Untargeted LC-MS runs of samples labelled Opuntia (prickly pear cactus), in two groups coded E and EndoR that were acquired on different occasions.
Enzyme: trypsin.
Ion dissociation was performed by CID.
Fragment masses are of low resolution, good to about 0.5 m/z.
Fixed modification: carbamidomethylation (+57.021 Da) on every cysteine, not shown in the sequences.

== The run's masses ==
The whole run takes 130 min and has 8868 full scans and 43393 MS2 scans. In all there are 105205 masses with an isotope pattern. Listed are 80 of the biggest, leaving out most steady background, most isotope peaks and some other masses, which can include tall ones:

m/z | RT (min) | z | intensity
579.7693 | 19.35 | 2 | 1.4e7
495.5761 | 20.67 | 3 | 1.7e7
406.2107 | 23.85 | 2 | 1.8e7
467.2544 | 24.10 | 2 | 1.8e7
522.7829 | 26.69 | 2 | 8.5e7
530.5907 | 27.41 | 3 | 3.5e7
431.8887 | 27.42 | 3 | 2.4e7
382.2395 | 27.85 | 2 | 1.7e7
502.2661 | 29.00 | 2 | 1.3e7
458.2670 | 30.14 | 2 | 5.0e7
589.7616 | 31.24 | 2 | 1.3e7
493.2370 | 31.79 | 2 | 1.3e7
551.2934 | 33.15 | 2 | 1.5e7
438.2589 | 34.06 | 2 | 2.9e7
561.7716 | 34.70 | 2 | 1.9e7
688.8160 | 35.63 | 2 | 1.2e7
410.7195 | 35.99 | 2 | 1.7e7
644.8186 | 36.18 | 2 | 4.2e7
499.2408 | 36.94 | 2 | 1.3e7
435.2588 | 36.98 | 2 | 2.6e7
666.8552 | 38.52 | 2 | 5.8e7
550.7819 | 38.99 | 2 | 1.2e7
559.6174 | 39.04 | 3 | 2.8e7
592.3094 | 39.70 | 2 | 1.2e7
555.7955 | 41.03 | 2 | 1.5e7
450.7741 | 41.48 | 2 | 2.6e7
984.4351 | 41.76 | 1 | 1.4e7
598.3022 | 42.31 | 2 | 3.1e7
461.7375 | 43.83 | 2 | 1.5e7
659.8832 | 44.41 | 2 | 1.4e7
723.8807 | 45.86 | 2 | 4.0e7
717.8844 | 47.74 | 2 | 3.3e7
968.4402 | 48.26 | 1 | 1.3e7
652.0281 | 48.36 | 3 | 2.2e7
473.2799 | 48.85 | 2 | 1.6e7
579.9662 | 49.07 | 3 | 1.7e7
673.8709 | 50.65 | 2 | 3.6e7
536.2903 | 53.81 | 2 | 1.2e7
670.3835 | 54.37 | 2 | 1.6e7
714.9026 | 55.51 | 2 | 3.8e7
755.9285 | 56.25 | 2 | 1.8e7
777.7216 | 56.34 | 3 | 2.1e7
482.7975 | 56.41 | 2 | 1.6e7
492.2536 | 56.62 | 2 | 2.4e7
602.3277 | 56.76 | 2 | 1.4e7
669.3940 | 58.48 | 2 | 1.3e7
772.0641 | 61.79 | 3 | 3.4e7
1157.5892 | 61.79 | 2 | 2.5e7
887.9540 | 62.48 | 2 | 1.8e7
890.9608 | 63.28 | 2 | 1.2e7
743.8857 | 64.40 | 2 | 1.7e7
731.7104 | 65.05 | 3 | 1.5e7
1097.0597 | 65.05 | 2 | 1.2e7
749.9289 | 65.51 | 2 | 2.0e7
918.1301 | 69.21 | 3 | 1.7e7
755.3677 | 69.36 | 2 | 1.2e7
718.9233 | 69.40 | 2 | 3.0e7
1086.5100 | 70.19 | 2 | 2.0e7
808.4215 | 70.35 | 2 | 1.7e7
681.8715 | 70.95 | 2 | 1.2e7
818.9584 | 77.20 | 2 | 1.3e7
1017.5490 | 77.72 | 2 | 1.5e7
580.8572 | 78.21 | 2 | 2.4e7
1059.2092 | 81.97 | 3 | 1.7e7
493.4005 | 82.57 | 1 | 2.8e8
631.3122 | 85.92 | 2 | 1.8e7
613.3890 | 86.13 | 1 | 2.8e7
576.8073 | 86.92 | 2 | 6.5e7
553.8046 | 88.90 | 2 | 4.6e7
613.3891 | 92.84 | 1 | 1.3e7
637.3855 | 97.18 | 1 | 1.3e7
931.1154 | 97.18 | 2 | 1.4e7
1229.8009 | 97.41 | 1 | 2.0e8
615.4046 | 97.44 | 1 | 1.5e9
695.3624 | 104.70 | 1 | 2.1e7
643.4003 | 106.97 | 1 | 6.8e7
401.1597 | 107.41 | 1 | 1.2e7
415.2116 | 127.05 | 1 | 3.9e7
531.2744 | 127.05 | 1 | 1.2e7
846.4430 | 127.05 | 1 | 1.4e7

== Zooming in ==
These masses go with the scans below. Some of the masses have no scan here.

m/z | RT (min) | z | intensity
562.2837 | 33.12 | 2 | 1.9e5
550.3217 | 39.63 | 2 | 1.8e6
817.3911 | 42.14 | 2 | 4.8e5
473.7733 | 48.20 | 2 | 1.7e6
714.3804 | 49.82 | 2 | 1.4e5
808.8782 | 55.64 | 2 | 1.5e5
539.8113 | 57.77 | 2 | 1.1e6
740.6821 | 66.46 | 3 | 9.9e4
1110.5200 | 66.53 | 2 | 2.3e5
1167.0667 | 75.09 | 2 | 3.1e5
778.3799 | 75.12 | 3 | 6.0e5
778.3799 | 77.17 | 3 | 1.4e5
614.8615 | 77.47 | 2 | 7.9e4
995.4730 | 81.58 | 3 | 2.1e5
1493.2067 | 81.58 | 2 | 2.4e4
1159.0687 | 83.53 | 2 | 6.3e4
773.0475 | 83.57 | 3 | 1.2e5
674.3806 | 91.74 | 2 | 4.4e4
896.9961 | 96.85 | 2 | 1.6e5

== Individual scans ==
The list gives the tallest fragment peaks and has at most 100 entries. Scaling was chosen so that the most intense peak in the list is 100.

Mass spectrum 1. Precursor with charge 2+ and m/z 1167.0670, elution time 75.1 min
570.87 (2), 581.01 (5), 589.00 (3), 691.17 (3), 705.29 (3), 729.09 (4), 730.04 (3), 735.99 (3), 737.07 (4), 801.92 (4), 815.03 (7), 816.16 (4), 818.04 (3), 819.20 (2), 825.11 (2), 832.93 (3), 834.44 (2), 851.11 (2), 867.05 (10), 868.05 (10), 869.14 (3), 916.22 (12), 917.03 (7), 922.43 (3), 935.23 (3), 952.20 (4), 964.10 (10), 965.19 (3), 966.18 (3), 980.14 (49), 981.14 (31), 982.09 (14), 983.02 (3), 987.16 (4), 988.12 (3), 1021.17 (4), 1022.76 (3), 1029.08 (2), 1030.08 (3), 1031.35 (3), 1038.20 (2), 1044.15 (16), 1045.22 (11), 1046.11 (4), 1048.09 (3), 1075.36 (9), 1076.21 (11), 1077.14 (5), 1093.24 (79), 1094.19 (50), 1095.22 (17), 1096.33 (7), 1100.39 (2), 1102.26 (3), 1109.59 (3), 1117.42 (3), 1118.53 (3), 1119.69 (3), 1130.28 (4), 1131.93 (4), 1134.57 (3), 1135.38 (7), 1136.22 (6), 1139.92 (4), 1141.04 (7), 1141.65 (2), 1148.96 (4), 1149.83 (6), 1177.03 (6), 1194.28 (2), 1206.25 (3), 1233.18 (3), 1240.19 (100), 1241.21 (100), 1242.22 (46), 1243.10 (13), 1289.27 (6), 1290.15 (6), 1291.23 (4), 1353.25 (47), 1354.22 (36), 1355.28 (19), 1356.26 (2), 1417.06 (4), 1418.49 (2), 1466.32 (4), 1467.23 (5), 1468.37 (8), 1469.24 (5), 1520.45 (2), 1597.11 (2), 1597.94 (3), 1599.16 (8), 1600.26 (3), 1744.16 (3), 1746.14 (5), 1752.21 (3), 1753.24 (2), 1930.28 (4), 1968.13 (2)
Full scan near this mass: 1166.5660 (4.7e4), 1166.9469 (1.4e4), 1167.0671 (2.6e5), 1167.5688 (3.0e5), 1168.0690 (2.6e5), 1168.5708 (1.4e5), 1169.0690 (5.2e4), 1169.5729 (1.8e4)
Explained peaks: 581.01: y5, 815.03: y7, 916.22: y8, 987.16: y9, 1044.15: y10, 1240.19: y12, 1353.25: y13, 589.00: b5, 735.99: b6, 867.05: b7, 980.14: b8, 1093.24: b9, 1076.21: b9-NH3, 952.20: a8, 1075.36: b9-H2O or y19^2+, 816.16: y7 iso1, 917.03: y8 iso1, 981.14: b8 iso1, 988.12: y9 iso1, 1045.22: y10 iso1, 1077.14: b9-NH3 iso1, 1094.19: b9 iso1, 1354.22: y13 iso1
Plausible peptides: {"LAM(+15.99)QEFMILPVGATSFSEAM(+15.99)K": "90%", "LAMQEFM(+15.99)ILPVGATSFSEAM(+15.99)K": "10%"}
The doubt is over which residue is modified.

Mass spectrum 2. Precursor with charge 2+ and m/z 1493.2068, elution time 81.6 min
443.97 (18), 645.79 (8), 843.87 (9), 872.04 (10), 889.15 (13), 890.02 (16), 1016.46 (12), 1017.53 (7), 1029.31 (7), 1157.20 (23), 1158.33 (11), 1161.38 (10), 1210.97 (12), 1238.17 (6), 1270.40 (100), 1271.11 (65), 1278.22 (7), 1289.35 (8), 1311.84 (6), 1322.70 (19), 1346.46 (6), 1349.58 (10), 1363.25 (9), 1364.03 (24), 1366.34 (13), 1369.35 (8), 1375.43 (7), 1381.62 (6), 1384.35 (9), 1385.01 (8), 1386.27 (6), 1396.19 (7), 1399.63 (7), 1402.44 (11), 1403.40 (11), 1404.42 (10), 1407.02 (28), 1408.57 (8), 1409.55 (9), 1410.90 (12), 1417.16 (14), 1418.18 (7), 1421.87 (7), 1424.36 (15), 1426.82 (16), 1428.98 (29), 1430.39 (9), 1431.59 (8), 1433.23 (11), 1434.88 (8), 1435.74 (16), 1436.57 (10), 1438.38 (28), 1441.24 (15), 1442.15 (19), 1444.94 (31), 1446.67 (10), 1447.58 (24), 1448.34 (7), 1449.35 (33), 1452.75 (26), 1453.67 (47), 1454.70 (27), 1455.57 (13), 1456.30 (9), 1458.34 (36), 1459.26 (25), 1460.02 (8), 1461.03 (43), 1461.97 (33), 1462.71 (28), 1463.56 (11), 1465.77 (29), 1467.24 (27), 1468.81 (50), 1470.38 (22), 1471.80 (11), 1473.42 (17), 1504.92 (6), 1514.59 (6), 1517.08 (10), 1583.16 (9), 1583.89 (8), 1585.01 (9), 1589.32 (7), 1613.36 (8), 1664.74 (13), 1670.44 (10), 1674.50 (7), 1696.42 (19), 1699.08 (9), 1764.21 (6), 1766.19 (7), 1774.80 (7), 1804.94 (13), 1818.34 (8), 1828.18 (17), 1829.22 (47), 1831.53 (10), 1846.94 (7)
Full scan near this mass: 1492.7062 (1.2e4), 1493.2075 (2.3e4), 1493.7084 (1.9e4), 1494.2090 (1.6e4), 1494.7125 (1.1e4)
Explained peaks: 1016.46: y10, 1468.81: y14, 1583.89: y15, 1270.40: y25^2+, 1363.25: y27^2+, 1442.15: y29^2+, 1017.53: y10 iso1, 1585.01: y15 iso1
Plausible peptides: {"TASGEPGAAFPGNPFDFSAM(+15.99)SGLLSDPSIK via the M+1 peak": "35%"}

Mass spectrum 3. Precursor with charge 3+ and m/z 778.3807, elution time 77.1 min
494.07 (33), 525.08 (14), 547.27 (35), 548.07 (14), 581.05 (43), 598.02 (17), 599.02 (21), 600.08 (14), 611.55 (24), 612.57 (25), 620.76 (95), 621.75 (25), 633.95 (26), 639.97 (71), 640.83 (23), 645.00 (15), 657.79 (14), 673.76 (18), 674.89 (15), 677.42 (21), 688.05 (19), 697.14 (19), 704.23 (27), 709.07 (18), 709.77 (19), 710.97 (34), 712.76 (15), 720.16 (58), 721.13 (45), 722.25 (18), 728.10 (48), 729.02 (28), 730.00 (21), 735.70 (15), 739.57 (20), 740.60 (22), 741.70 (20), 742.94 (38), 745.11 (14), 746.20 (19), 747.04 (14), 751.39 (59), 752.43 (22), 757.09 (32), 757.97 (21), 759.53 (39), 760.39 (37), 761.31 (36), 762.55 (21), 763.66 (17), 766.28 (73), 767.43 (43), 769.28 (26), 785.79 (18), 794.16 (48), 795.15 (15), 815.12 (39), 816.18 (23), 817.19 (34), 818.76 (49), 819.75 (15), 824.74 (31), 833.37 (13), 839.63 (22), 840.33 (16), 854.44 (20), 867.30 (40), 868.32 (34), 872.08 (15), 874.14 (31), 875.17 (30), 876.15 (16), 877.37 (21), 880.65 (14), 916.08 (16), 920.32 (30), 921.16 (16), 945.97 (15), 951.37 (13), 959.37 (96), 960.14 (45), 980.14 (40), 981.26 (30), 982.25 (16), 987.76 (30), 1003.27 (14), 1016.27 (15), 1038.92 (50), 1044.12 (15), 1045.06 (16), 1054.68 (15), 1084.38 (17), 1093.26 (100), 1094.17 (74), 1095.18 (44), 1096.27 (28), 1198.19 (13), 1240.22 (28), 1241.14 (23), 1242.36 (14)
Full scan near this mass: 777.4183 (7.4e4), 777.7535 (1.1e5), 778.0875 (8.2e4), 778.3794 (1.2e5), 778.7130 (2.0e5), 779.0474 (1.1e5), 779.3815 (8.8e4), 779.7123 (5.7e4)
Same neutral mass as scan 1, at another charge, but 2 min later. A modification may sit on another residue here, which would move the fragments between the two sites. Shared peaks include scan 1's b9, y5 and y7.
Explained peaks: 494.07: y4, 581.05: y5, 728.10: y6, 815.12: y7, 620.76: y12^2+, 677.42: y13^2+, 880.65: y16^2+, 720.16: b6, 1093.26: b9, 673.76: b12^2+, 920.32: b17^2+, 729.02: y6 iso1, 816.18: y7 iso1, 1094.17: b9 iso1
Plausible peptides: {"LAMQEFM(+15.99)ILPVGATSFSEAM(+15.99)K": "80%", "LAM(+15.99)QEFMILPVGATSFSEAM(+15.99)K": "20%"}
The doubt is over which residue is modified.

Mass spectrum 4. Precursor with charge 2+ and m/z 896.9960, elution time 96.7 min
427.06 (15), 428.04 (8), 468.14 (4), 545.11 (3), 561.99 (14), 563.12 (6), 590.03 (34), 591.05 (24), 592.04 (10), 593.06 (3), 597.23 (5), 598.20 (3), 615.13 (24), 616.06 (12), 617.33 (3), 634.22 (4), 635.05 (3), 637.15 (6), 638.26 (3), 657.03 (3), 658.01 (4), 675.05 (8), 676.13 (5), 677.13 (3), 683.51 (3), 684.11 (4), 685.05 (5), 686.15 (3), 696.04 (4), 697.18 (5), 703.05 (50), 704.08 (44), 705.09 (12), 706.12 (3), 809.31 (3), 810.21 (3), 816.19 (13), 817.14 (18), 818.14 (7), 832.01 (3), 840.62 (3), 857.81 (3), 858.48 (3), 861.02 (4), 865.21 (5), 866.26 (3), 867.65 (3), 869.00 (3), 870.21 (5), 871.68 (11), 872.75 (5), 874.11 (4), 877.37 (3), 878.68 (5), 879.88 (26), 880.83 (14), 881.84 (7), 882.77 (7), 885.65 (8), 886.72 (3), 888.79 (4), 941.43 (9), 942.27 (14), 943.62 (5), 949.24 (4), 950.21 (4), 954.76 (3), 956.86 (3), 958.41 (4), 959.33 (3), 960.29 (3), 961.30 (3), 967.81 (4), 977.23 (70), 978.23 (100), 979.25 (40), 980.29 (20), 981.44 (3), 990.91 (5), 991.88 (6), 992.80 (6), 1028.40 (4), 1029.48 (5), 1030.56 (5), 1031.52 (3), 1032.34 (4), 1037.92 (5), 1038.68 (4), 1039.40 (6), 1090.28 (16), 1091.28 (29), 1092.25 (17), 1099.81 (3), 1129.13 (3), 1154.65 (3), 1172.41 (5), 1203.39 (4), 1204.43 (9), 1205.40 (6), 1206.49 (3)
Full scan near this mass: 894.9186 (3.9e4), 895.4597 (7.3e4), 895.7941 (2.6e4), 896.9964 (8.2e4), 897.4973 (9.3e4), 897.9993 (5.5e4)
Explained peaks: 468.14: y4, 597.23: y5, 809.31: y7, 977.23: y9, 1090.28: y10, 427.06: b4, 590.03: b5, 703.05: b6, 816.19: b7, 685.05: b6-H2O, 561.99: a5
Plausible peptides: {"(-17.03)-QLSDYIIPALVEALHK": "99%"}

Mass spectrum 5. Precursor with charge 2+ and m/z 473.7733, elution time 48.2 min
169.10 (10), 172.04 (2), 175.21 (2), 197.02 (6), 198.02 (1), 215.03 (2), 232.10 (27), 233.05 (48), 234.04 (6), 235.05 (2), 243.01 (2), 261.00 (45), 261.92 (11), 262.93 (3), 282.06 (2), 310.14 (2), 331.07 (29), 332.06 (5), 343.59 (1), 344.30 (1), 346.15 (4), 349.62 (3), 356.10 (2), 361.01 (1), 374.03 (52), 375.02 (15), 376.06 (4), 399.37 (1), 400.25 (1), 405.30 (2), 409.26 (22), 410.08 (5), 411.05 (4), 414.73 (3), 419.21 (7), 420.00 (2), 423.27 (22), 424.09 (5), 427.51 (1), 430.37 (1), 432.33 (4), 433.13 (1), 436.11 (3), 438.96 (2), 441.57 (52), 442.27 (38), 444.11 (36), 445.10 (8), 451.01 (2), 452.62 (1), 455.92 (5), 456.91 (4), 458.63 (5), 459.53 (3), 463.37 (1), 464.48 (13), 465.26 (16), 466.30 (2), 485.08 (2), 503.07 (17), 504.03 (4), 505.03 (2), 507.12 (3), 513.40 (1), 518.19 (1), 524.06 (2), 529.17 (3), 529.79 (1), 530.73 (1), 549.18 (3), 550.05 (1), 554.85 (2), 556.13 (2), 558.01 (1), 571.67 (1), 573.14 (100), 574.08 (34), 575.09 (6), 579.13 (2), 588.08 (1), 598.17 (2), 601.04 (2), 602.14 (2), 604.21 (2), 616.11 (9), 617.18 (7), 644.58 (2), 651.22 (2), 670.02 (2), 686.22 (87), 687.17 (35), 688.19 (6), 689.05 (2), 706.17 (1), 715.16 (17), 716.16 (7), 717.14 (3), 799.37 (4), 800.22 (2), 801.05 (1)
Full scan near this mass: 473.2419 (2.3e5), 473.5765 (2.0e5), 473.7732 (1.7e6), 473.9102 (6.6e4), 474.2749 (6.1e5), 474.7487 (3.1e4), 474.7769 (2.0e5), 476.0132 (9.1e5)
Explained peaks: 232.10: y2, 331.07: y3, 444.11: y4, 573.14: y5, 686.22: y6, 799.37: y7, 261.00: b2, 374.03: b3, 503.07: b4, 616.11: b5, 715.16: b6, 215.03: y2-NH3, 243.01: b2-H2O, 233.05: a2, 346.15: a3, 464.48: parent-H2O^2+, 375.02: b3 iso1, 445.10: y4 iso1, 504.03: b4 iso1, 574.08: y5 iso1, 687.17: y6 iso1, 716.16: b6 iso1, 800.22: y7 iso1
Plausible peptides: {"M(+15.99)LLELVGR": "99%"}

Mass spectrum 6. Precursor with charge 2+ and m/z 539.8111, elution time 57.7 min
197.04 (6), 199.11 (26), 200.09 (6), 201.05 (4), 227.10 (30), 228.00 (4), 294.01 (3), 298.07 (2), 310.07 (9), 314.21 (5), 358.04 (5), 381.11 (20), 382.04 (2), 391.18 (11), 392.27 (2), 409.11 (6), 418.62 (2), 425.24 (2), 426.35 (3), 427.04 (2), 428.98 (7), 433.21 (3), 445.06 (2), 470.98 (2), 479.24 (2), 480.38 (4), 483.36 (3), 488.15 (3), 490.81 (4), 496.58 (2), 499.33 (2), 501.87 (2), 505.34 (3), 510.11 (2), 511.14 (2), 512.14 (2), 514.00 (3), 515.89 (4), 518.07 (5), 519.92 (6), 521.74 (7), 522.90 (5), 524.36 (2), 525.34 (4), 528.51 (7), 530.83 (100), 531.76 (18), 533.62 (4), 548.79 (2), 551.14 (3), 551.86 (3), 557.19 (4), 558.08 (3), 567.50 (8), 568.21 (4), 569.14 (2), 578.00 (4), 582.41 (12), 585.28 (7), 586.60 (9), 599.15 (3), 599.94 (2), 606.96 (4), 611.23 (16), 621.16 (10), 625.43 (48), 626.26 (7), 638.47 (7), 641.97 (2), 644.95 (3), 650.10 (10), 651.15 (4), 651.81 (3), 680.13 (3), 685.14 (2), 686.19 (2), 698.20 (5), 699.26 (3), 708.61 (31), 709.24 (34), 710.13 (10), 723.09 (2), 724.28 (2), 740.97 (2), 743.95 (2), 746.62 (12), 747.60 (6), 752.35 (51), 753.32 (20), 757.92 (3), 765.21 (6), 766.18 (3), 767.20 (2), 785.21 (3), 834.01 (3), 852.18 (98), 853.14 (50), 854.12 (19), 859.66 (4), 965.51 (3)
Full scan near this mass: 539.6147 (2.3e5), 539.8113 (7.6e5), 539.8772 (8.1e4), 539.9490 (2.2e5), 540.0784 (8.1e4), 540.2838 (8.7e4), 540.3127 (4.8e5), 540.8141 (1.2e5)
Explained peaks: 294.01: y2, 381.11: y3, 650.10: y6, 765.21: y7, 852.18: y8, 227.10: b2, 428.98: b4, 599.15: b6, 698.20: b7, 785.21: b8, 680.13: b7-H2O, 199.11: a2, 530.83: parent-H2O^2+, 382.04: y3 iso1, 651.15: y6 iso1, 699.26: b7 iso1, 766.18: y7 iso1, 853.14: y8 iso1
Plausible peptides: {"LLSDLGVSFK": "99%"}

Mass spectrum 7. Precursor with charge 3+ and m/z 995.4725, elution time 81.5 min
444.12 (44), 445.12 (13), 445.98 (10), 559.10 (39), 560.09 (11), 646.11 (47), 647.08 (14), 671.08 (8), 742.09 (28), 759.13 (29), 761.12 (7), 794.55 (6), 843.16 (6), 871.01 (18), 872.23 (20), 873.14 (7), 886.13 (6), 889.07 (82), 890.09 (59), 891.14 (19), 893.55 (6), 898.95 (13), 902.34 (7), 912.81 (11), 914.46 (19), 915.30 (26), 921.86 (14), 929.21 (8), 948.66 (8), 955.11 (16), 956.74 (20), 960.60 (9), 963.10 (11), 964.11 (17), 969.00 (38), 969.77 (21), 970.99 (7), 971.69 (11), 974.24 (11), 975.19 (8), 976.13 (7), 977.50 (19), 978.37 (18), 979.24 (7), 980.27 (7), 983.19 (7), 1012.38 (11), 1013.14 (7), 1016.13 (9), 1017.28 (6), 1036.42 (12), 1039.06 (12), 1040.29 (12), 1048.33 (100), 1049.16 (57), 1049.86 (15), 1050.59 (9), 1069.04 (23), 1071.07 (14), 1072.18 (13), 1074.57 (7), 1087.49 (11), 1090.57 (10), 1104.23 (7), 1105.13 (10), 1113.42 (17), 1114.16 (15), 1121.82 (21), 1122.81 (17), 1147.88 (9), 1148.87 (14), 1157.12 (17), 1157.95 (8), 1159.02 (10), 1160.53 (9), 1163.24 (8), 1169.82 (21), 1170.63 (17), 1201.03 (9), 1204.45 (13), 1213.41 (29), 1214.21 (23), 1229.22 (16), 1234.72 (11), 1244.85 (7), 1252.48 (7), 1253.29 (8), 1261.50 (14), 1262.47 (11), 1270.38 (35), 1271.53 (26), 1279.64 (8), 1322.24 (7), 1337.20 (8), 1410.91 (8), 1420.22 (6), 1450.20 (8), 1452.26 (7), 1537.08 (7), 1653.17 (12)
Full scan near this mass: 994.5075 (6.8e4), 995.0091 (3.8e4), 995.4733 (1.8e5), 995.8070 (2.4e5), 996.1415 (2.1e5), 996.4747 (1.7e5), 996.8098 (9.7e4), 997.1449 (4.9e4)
Explained peaks: 444.12: y4, 559.10: y5, 646.11: y6, 759.13: y7, 872.23: y8, 929.21: y9, 1163.24: y11, 914.46: y17^2+, 971.69: y18^2+, 1048.33: y20^2+, 1121.82: y21^2+, 1270.38: y25^2+, 671.08: b8, 742.09: b9, 889.07: b10, 1169.82: b24^2+, 1213.41: b25^2+, 902.34: b19-H2O^2+, 1104.23: b23-H2O^2+, 1204.45: b25-H2O^2+, 1157.12: b13 or y22^2+, 445.12: y4 iso1, 560.09: y5 iso1, 647.08: y6 iso1, 873.14: y8 iso1, 890.09: b10 iso1
Plausible peptides: {"TASGEPGAAFPGNPFDFSAM(+15.99)SGLLSDPSIK": "99%"}

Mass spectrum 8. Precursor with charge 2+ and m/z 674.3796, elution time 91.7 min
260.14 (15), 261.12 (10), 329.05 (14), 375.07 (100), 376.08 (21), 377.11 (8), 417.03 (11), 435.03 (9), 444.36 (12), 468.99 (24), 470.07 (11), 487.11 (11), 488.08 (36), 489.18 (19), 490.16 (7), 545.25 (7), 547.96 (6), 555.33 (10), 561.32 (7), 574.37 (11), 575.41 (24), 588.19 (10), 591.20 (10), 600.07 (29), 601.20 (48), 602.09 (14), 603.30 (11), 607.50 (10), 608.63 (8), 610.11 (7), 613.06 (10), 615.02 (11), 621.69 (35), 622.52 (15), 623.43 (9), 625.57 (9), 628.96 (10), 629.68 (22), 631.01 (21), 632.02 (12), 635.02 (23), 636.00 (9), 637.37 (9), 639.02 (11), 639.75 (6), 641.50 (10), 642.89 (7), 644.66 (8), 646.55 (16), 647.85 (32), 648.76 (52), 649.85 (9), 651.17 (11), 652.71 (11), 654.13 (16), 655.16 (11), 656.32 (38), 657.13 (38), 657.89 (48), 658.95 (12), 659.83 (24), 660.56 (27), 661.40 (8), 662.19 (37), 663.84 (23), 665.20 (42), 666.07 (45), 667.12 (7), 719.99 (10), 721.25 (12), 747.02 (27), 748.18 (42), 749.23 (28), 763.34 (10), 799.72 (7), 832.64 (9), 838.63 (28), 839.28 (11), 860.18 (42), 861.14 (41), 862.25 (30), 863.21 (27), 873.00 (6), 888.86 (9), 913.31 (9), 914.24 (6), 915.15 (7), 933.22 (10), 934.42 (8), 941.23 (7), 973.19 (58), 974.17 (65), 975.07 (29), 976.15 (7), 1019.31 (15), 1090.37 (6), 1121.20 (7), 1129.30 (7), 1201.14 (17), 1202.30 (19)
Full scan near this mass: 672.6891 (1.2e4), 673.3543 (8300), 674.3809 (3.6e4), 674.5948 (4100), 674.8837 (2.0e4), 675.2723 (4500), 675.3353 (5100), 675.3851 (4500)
Explained peaks: 260.14: y2, 375.07: y3, 488.08: y4, 601.20: y5, 748.18: y6, 1019.31: y9, 1090.37: y10, 329.05: b4, 487.11: b6, 600.07: b7, 747.02: b8, 860.18: b9, 973.19: b10, 468.99: b6-H2O, 665.20: parent-H2O^2+, 666.07: parent-NH3^2+, 376.08: y3 iso1, 602.09: y5 iso1
Plausible peptides: {"(+42.01)-SGAASALFLLDIK": "99%"}

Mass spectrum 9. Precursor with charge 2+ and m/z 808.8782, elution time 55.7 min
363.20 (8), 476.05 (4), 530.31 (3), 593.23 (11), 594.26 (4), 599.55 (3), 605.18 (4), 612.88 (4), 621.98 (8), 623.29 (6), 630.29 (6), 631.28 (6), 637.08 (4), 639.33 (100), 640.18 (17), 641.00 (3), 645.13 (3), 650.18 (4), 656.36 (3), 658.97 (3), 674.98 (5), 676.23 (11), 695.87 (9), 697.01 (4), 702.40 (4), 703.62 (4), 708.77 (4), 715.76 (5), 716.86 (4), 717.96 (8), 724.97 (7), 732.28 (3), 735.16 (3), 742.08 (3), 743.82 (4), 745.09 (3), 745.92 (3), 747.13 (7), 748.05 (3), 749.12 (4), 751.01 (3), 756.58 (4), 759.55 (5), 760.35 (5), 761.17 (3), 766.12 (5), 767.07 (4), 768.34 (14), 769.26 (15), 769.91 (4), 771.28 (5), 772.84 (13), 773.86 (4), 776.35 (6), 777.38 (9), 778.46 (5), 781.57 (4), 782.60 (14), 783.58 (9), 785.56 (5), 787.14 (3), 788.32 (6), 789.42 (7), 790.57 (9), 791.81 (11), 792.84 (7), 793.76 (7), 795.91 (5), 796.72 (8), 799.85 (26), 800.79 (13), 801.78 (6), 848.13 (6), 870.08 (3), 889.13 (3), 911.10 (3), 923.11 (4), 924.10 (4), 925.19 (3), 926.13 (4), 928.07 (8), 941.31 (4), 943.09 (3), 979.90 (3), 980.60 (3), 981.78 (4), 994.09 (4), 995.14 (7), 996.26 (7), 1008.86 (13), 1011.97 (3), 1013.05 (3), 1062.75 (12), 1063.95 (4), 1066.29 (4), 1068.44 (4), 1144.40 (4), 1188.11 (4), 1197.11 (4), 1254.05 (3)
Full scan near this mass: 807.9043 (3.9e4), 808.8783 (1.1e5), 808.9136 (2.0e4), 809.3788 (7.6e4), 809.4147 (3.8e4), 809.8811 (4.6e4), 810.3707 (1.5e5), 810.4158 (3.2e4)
Explained peaks: 363.20: y3, 476.05: y4, 676.23: y6, 639.33: y12^2+, 695.87: y13^2+, 621.98: b6, 769.26: b7, 941.31: b9, 799.85: parent-H2O^2+
Plausible peptides: {"(-17.03)-QDLPNAM(+15.99)TAAEITDK": "99%"}

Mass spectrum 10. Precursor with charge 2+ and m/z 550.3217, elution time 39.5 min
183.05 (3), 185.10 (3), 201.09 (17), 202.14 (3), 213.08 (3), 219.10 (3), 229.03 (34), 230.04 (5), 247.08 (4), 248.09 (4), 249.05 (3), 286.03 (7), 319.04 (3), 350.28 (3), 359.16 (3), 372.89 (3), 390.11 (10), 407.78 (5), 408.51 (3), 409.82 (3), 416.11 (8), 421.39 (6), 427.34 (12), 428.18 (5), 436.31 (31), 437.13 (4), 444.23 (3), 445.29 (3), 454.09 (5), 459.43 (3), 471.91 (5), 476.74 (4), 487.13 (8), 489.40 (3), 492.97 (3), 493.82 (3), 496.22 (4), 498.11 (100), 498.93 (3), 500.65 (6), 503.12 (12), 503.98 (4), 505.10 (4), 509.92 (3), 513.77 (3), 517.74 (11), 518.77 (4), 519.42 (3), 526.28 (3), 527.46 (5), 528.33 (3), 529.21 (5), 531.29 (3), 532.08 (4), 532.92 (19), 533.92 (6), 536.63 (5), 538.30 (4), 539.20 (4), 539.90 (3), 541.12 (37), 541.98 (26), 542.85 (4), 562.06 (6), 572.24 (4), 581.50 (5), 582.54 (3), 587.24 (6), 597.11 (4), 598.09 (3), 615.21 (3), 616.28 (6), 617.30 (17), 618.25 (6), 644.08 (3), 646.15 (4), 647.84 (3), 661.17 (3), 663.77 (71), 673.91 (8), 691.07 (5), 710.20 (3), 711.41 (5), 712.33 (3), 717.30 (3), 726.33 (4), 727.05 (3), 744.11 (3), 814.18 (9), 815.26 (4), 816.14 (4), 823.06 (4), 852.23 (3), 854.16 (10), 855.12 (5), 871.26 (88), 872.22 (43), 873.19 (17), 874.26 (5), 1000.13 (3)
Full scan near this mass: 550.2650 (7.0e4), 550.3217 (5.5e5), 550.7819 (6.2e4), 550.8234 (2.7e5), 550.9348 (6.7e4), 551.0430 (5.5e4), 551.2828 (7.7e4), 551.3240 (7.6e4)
Explained peaks: 248.09: y2, 319.04: y3, 390.11: y4, 503.12: y5, 616.28: y6, 717.30: y7, 871.26: y9, 436.31: y9^2+, 229.03: b2, 286.03: b3, 597.11: b6, 710.20: b7, 427.34: y9-H2O^2+, 201.09: a2, 541.12: parent-H2O^2+, 503.98: y5 iso1, 872.22: y9 iso1
Plausible peptides: {"VEGPTLLAATK": "99%"}

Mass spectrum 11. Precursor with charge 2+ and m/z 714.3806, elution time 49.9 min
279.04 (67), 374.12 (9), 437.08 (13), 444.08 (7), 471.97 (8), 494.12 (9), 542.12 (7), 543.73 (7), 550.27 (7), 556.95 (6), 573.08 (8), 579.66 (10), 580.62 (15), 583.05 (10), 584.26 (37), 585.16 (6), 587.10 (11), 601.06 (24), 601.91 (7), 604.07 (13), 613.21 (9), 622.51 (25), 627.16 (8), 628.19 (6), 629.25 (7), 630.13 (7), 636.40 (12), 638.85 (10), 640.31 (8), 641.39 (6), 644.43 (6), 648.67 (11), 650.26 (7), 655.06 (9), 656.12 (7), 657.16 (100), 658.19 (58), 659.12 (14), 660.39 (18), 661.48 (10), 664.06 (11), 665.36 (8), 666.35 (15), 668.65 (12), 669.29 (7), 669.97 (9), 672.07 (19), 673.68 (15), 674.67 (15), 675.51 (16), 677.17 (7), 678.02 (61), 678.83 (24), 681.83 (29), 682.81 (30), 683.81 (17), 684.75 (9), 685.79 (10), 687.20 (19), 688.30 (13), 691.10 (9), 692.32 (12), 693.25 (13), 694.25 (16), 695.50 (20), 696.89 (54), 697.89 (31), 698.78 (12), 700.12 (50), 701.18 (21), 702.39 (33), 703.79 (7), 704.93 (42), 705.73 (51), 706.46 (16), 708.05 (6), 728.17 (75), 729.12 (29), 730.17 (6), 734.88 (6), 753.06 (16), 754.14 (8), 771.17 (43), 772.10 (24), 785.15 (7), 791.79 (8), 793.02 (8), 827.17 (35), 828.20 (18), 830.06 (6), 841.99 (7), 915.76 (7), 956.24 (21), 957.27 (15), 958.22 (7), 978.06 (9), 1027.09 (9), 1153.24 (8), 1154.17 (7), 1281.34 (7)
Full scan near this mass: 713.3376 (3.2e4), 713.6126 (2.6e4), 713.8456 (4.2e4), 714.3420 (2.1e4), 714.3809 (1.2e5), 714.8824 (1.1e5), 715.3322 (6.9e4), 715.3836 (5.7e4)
Explained peaks: 374.12: y3, 657.16: y5, 728.17: y6, 827.17: y7, 956.24: y8, 471.97: b5, 601.06: b6, 700.12: b7, 771.17: b8, 1153.24: b11, 1281.34: b12, 542.12: y4-H2O, 583.05: b6-H2O, 444.08: a5, 573.08: a6, 704.93: parent-H2O^2+, 601.91: b6 iso1, 701.18: b7 iso1, 729.12: y6 iso1, 772.10: b8 iso1, 828.20: y7 iso1, 957.27: y8 iso1, 1154.17: b11 iso1
Plausible peptides: {"LATDAEVAPWVQK": "99%"}

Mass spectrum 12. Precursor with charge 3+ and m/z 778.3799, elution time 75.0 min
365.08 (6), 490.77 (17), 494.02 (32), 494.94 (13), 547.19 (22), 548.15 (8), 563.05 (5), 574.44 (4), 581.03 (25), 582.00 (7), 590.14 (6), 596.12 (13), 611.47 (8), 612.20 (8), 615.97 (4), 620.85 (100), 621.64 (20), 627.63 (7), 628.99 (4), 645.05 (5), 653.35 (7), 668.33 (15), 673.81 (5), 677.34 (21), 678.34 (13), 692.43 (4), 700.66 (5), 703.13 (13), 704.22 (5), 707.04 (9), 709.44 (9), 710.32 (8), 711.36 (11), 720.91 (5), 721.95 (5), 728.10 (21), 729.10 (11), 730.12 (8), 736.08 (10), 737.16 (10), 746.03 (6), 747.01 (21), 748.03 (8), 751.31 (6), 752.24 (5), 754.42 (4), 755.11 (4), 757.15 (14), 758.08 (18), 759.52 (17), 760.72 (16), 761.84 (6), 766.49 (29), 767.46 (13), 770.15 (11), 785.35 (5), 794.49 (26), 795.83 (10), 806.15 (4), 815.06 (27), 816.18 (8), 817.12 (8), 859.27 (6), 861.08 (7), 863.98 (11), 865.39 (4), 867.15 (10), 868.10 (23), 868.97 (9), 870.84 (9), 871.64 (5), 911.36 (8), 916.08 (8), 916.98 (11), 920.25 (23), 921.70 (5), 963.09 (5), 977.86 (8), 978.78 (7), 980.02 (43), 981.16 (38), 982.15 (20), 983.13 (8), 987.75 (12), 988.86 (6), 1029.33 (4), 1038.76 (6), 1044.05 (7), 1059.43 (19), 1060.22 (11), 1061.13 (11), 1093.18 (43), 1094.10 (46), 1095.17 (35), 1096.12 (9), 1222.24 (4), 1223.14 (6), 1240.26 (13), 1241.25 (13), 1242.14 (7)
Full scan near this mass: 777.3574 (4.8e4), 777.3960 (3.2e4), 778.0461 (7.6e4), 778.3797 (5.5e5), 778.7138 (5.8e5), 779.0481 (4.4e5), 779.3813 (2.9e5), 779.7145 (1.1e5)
Same neutral mass as scan 1, at another charge and at about the same time. Recurring here: scan 1's b6, b7, b9, y5, y7 and y8.
Explained peaks: 494.02: y4, 581.03: y5, 728.10: y6, 815.06: y7, 916.08: y8, 620.85: y12^2+, 677.34: y13^2+, 736.08: b6, 867.15: b7, 1093.18: b9, 596.12: b10^2+, 709.44: b13^2+, 920.25: b17^2+, 1094.10: b20^2+, 911.36: b17-H2O^2+, 494.94: y4 iso1, 582.00: y5 iso1, 729.10: y6 iso1, 816.18: y7 iso1
Plausible peptides: {"LAM(+15.99)QEFMILPVGATSFSEAM(+15.99)K": "65%", "LAMQEFM(+15.99)ILPVGATSFSEAM(+15.99)K": "35%"}
The doubt is over which residue is modified.

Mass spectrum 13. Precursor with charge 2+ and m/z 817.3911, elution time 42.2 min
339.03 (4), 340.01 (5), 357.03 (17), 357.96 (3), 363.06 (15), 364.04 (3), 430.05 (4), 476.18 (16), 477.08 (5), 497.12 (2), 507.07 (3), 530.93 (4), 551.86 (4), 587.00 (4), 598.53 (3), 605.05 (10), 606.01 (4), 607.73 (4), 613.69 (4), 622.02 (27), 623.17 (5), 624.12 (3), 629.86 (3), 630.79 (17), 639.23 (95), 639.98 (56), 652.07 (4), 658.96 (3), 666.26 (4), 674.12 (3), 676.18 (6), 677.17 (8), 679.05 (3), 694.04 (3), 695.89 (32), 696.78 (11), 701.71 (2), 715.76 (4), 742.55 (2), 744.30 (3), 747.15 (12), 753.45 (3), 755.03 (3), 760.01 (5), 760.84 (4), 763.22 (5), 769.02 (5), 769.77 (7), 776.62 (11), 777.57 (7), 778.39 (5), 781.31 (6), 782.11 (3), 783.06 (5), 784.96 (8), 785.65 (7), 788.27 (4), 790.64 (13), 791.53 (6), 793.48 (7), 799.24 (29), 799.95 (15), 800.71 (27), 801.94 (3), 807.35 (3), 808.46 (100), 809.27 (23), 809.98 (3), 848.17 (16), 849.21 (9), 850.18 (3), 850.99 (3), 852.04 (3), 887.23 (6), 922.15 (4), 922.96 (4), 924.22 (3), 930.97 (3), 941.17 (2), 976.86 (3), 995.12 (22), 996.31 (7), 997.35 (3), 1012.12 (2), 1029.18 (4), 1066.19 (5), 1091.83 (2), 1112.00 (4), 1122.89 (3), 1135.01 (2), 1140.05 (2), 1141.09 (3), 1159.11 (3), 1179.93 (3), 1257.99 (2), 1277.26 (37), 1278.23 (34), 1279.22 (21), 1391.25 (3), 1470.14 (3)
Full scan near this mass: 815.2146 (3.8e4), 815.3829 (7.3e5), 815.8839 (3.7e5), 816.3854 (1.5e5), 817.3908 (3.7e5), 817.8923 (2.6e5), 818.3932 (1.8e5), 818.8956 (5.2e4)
Compared with scan 9, the neutral mass is about 17.03 Da heavier. Recurring here: that scan's y3, y4, y6 and y13^2+.
Explained peaks: 363.06: y3, 476.18: y4, 605.05: y5, 676.18: y6, 747.15: y7, 848.17: y8, 995.12: y9, 1277.26: y12, 695.89: y13^2+, 357.03: b3, 887.23: b8, 1029.18: b10, 339.03: b3-H2O, 340.01: b3-NH3, 622.02: b6-NH3, 769.02: b7-NH3, 941.17: b9-NH3, 639.23: b6 or y12^2+, 808.46: parent-H2O^2+, 357.96: b3 iso1, 364.04: y3 iso1, 477.08: y4 iso1, 606.01: y5 iso1, 623.17: b6-NH3 iso1, 849.21: y8 iso1, 996.31: y9 iso1, 1278.23: y12 iso1
Plausible peptides: {"QDLPNAM(+15.99)TAAEITDK": "99%"}

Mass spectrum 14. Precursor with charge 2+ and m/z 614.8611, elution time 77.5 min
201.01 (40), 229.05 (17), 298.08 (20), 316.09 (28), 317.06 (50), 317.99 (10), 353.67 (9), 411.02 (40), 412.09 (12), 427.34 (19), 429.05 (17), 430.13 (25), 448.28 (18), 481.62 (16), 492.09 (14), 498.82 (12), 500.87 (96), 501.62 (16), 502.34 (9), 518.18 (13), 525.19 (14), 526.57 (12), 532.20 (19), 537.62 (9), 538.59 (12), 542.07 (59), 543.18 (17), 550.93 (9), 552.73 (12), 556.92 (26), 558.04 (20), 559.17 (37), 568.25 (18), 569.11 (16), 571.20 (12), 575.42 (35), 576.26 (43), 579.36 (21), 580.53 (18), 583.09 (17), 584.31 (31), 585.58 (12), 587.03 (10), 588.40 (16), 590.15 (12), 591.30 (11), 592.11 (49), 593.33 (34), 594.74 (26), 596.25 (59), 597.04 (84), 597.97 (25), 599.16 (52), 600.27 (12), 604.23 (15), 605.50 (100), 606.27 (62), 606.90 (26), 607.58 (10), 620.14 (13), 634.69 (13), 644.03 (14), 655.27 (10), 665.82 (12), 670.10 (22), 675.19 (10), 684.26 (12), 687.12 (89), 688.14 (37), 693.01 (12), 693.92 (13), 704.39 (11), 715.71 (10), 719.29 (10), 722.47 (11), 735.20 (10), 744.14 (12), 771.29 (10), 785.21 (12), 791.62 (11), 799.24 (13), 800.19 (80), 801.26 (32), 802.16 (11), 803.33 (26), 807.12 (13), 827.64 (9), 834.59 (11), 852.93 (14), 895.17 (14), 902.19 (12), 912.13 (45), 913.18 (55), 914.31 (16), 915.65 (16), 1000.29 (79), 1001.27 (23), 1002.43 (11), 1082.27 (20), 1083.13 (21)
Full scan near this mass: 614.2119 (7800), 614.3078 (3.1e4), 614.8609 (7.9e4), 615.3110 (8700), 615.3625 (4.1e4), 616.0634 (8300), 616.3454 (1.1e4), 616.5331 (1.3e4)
Explained peaks: 317.06: y3, 430.13: y4, 559.17: y5, 687.12: y6, 800.19: y7, 913.18: y8, 1000.29: y9, 500.87: y9^2+, 229.05: b2, 316.09: b3, 429.05: b4, 542.07: b5, 670.10: b6, 799.24: b7, 912.13: b8, 1082.27: b10, 411.02: b4-H2O, 201.01: a2, 605.50: parent-H2O^2+, 543.18: b5 iso1, 688.14: y6 iso1, 801.26: y7 iso1, 914.31: y8 iso1, 1001.27: y9 iso1
Plausible peptides: {"DLSLIQELGLK": "99%"}

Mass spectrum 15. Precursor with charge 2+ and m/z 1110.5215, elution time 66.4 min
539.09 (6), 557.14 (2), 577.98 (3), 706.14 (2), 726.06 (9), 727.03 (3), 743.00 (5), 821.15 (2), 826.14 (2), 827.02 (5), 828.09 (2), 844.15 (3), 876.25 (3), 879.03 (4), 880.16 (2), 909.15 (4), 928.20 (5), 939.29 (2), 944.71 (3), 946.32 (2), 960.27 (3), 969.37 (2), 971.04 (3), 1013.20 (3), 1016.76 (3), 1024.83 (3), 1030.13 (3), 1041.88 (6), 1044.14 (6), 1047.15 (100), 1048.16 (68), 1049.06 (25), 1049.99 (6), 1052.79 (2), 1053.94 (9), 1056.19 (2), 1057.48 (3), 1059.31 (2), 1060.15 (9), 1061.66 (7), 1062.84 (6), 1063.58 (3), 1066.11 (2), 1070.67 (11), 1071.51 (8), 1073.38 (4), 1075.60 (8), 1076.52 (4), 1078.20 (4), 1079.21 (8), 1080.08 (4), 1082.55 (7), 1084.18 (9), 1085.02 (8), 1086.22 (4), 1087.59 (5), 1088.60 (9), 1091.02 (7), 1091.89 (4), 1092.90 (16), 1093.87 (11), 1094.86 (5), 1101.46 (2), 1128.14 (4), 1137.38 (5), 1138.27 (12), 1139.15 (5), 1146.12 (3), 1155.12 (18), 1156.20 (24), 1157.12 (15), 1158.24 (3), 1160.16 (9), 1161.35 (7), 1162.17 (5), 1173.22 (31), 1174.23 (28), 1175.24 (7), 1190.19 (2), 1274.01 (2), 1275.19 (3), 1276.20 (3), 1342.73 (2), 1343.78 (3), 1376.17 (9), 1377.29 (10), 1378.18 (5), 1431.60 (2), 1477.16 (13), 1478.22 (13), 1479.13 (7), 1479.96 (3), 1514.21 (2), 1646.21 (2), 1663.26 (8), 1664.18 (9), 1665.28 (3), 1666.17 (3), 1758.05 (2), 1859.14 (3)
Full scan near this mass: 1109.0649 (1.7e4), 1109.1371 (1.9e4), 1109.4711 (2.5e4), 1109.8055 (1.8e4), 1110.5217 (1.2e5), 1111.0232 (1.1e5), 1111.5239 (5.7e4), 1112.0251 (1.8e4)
Explained peaks: 577.98: y5, 706.14: y7, 821.15: y8, 1047.15: y10, 1160.16: y11, 1275.19: y12, 1376.17: y13, 557.14: b5, 743.00: b6, 844.15: b7, 1060.15: b9, 1173.22: b10, 1030.13: y10-NH3, 539.09: b5-H2O, 726.06: b6-NH3, 826.14: b7-H2O, 827.02: b7-NH3, 928.20: b8-NH3, 1155.12: b10-H2O, 1156.20: b10-NH3, 727.03: b6-NH3 iso1, 828.09: b7-NH3 iso1, 1048.16: y10 iso1, 1157.12: b10-NH3 iso1, 1161.35: y11 iso1, 1174.23: b10 iso1, 1276.20: y12 iso1
Plausible peptides: {"DNLTLWTTDIPEDGADTSQK": "99%"}

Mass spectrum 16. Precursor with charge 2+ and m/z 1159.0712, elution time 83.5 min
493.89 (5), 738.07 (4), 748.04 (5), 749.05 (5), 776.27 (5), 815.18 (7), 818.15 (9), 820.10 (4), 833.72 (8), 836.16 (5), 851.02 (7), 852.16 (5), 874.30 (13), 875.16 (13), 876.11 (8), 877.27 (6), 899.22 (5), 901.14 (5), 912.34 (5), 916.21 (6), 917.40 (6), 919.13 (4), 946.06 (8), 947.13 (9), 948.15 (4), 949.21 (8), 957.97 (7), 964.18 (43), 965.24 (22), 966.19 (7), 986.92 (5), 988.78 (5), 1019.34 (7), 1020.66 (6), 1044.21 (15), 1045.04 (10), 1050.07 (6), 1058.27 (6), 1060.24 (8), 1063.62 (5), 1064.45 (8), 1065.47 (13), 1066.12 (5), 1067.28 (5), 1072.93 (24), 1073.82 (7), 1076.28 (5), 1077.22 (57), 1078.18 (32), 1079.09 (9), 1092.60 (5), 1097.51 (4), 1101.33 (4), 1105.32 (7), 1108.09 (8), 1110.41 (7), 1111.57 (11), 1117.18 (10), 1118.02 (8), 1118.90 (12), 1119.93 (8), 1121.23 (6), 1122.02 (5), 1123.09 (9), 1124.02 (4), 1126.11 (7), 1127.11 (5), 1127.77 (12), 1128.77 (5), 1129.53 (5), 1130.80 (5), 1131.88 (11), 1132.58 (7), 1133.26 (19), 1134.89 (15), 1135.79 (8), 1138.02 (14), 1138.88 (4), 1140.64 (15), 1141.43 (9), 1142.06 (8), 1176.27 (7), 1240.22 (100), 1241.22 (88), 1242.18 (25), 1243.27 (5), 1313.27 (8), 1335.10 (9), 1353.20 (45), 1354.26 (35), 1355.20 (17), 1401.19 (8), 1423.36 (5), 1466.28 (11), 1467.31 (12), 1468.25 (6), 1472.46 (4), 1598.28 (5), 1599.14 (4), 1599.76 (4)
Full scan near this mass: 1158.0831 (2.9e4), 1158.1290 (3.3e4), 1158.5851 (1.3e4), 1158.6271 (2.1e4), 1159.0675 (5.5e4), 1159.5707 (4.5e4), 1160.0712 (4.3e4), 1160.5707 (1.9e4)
Relative to scan 1, the neutral mass is about 15.99 Da lighter. Recurring here: scan 1's y7, y8, y10, y12 and y13. Shifted by that mass: that scan's b7 to 851.02, b8 to 964.18, b9 to 1077.22.
Explained peaks: 493.89: y4, 815.18: y7, 916.21: y8, 1044.21: y10, 1240.22: y12, 1353.20: y13, 1466.28: y14, 851.02: b7, 964.18: b8, 1077.22: b9, 946.06: b8-H2O, 947.13: b8-NH3, 1060.24: b9-NH3, 1313.27: b12-NH3, 852.16: b7 iso1, 948.15: b8-NH3 iso1, 965.24: b8 iso1, 1045.04: y10 iso1, 1078.18: b9 iso1, 1241.22: y12 iso1, 1354.26: y13 iso1, 1467.31: y14 iso1
Plausible peptides: {"LAMQEFMILPVGATSFSEAM(+15.99)K": "90%"}

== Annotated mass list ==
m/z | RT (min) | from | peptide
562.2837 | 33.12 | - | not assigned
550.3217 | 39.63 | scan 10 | VEGPTLLAATK
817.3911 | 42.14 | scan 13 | QDLPNAM(+15.99)TAAEITDK
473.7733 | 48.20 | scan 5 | M(+15.99)LLELVGR
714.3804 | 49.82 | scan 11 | LATDAEVAPWVQK
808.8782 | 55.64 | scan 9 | (-17.03)-QDLPNAM(+15.99)TAAEITDK
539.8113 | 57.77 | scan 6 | LLSDLGVSFK
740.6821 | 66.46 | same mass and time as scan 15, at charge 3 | DNLTLWTTDIPEDGADTSQK
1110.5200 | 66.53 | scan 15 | DNLTLWTTDIPEDGADTSQK
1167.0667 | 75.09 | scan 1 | LAM(+15.99)QEFMILPVGATSFSEAM(+15.99)K (site uncertain)
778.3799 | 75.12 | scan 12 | LAM(+15.99)QEFMILPVGATSFSEAM(+15.99)K (site uncertain)
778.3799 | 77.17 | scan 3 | LAMQEFM(+15.99)ILPVGATSFSEAM(+15.99)K (site uncertain)
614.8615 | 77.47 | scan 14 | DLSLIQELGLK
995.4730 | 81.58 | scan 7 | TASGEPGAAFPGNPFDFSAM(+15.99)SGLLSDPSIK
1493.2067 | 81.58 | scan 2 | TASGEPGAAFPGNPFDFSAM(+15.99)SGLLSDPSIK via the M+1 peak (only a guess)
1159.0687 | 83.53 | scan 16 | LAMQEFMILPVGATSFSEAM(+15.99)K
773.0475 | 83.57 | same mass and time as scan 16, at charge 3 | LAMQEFMILPVGATSFSEAM(+15.99)K
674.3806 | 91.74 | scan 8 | (+42.01)-SGAASALFLLDIK
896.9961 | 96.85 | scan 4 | (-17.03)-QLSDYIIPALVEALHK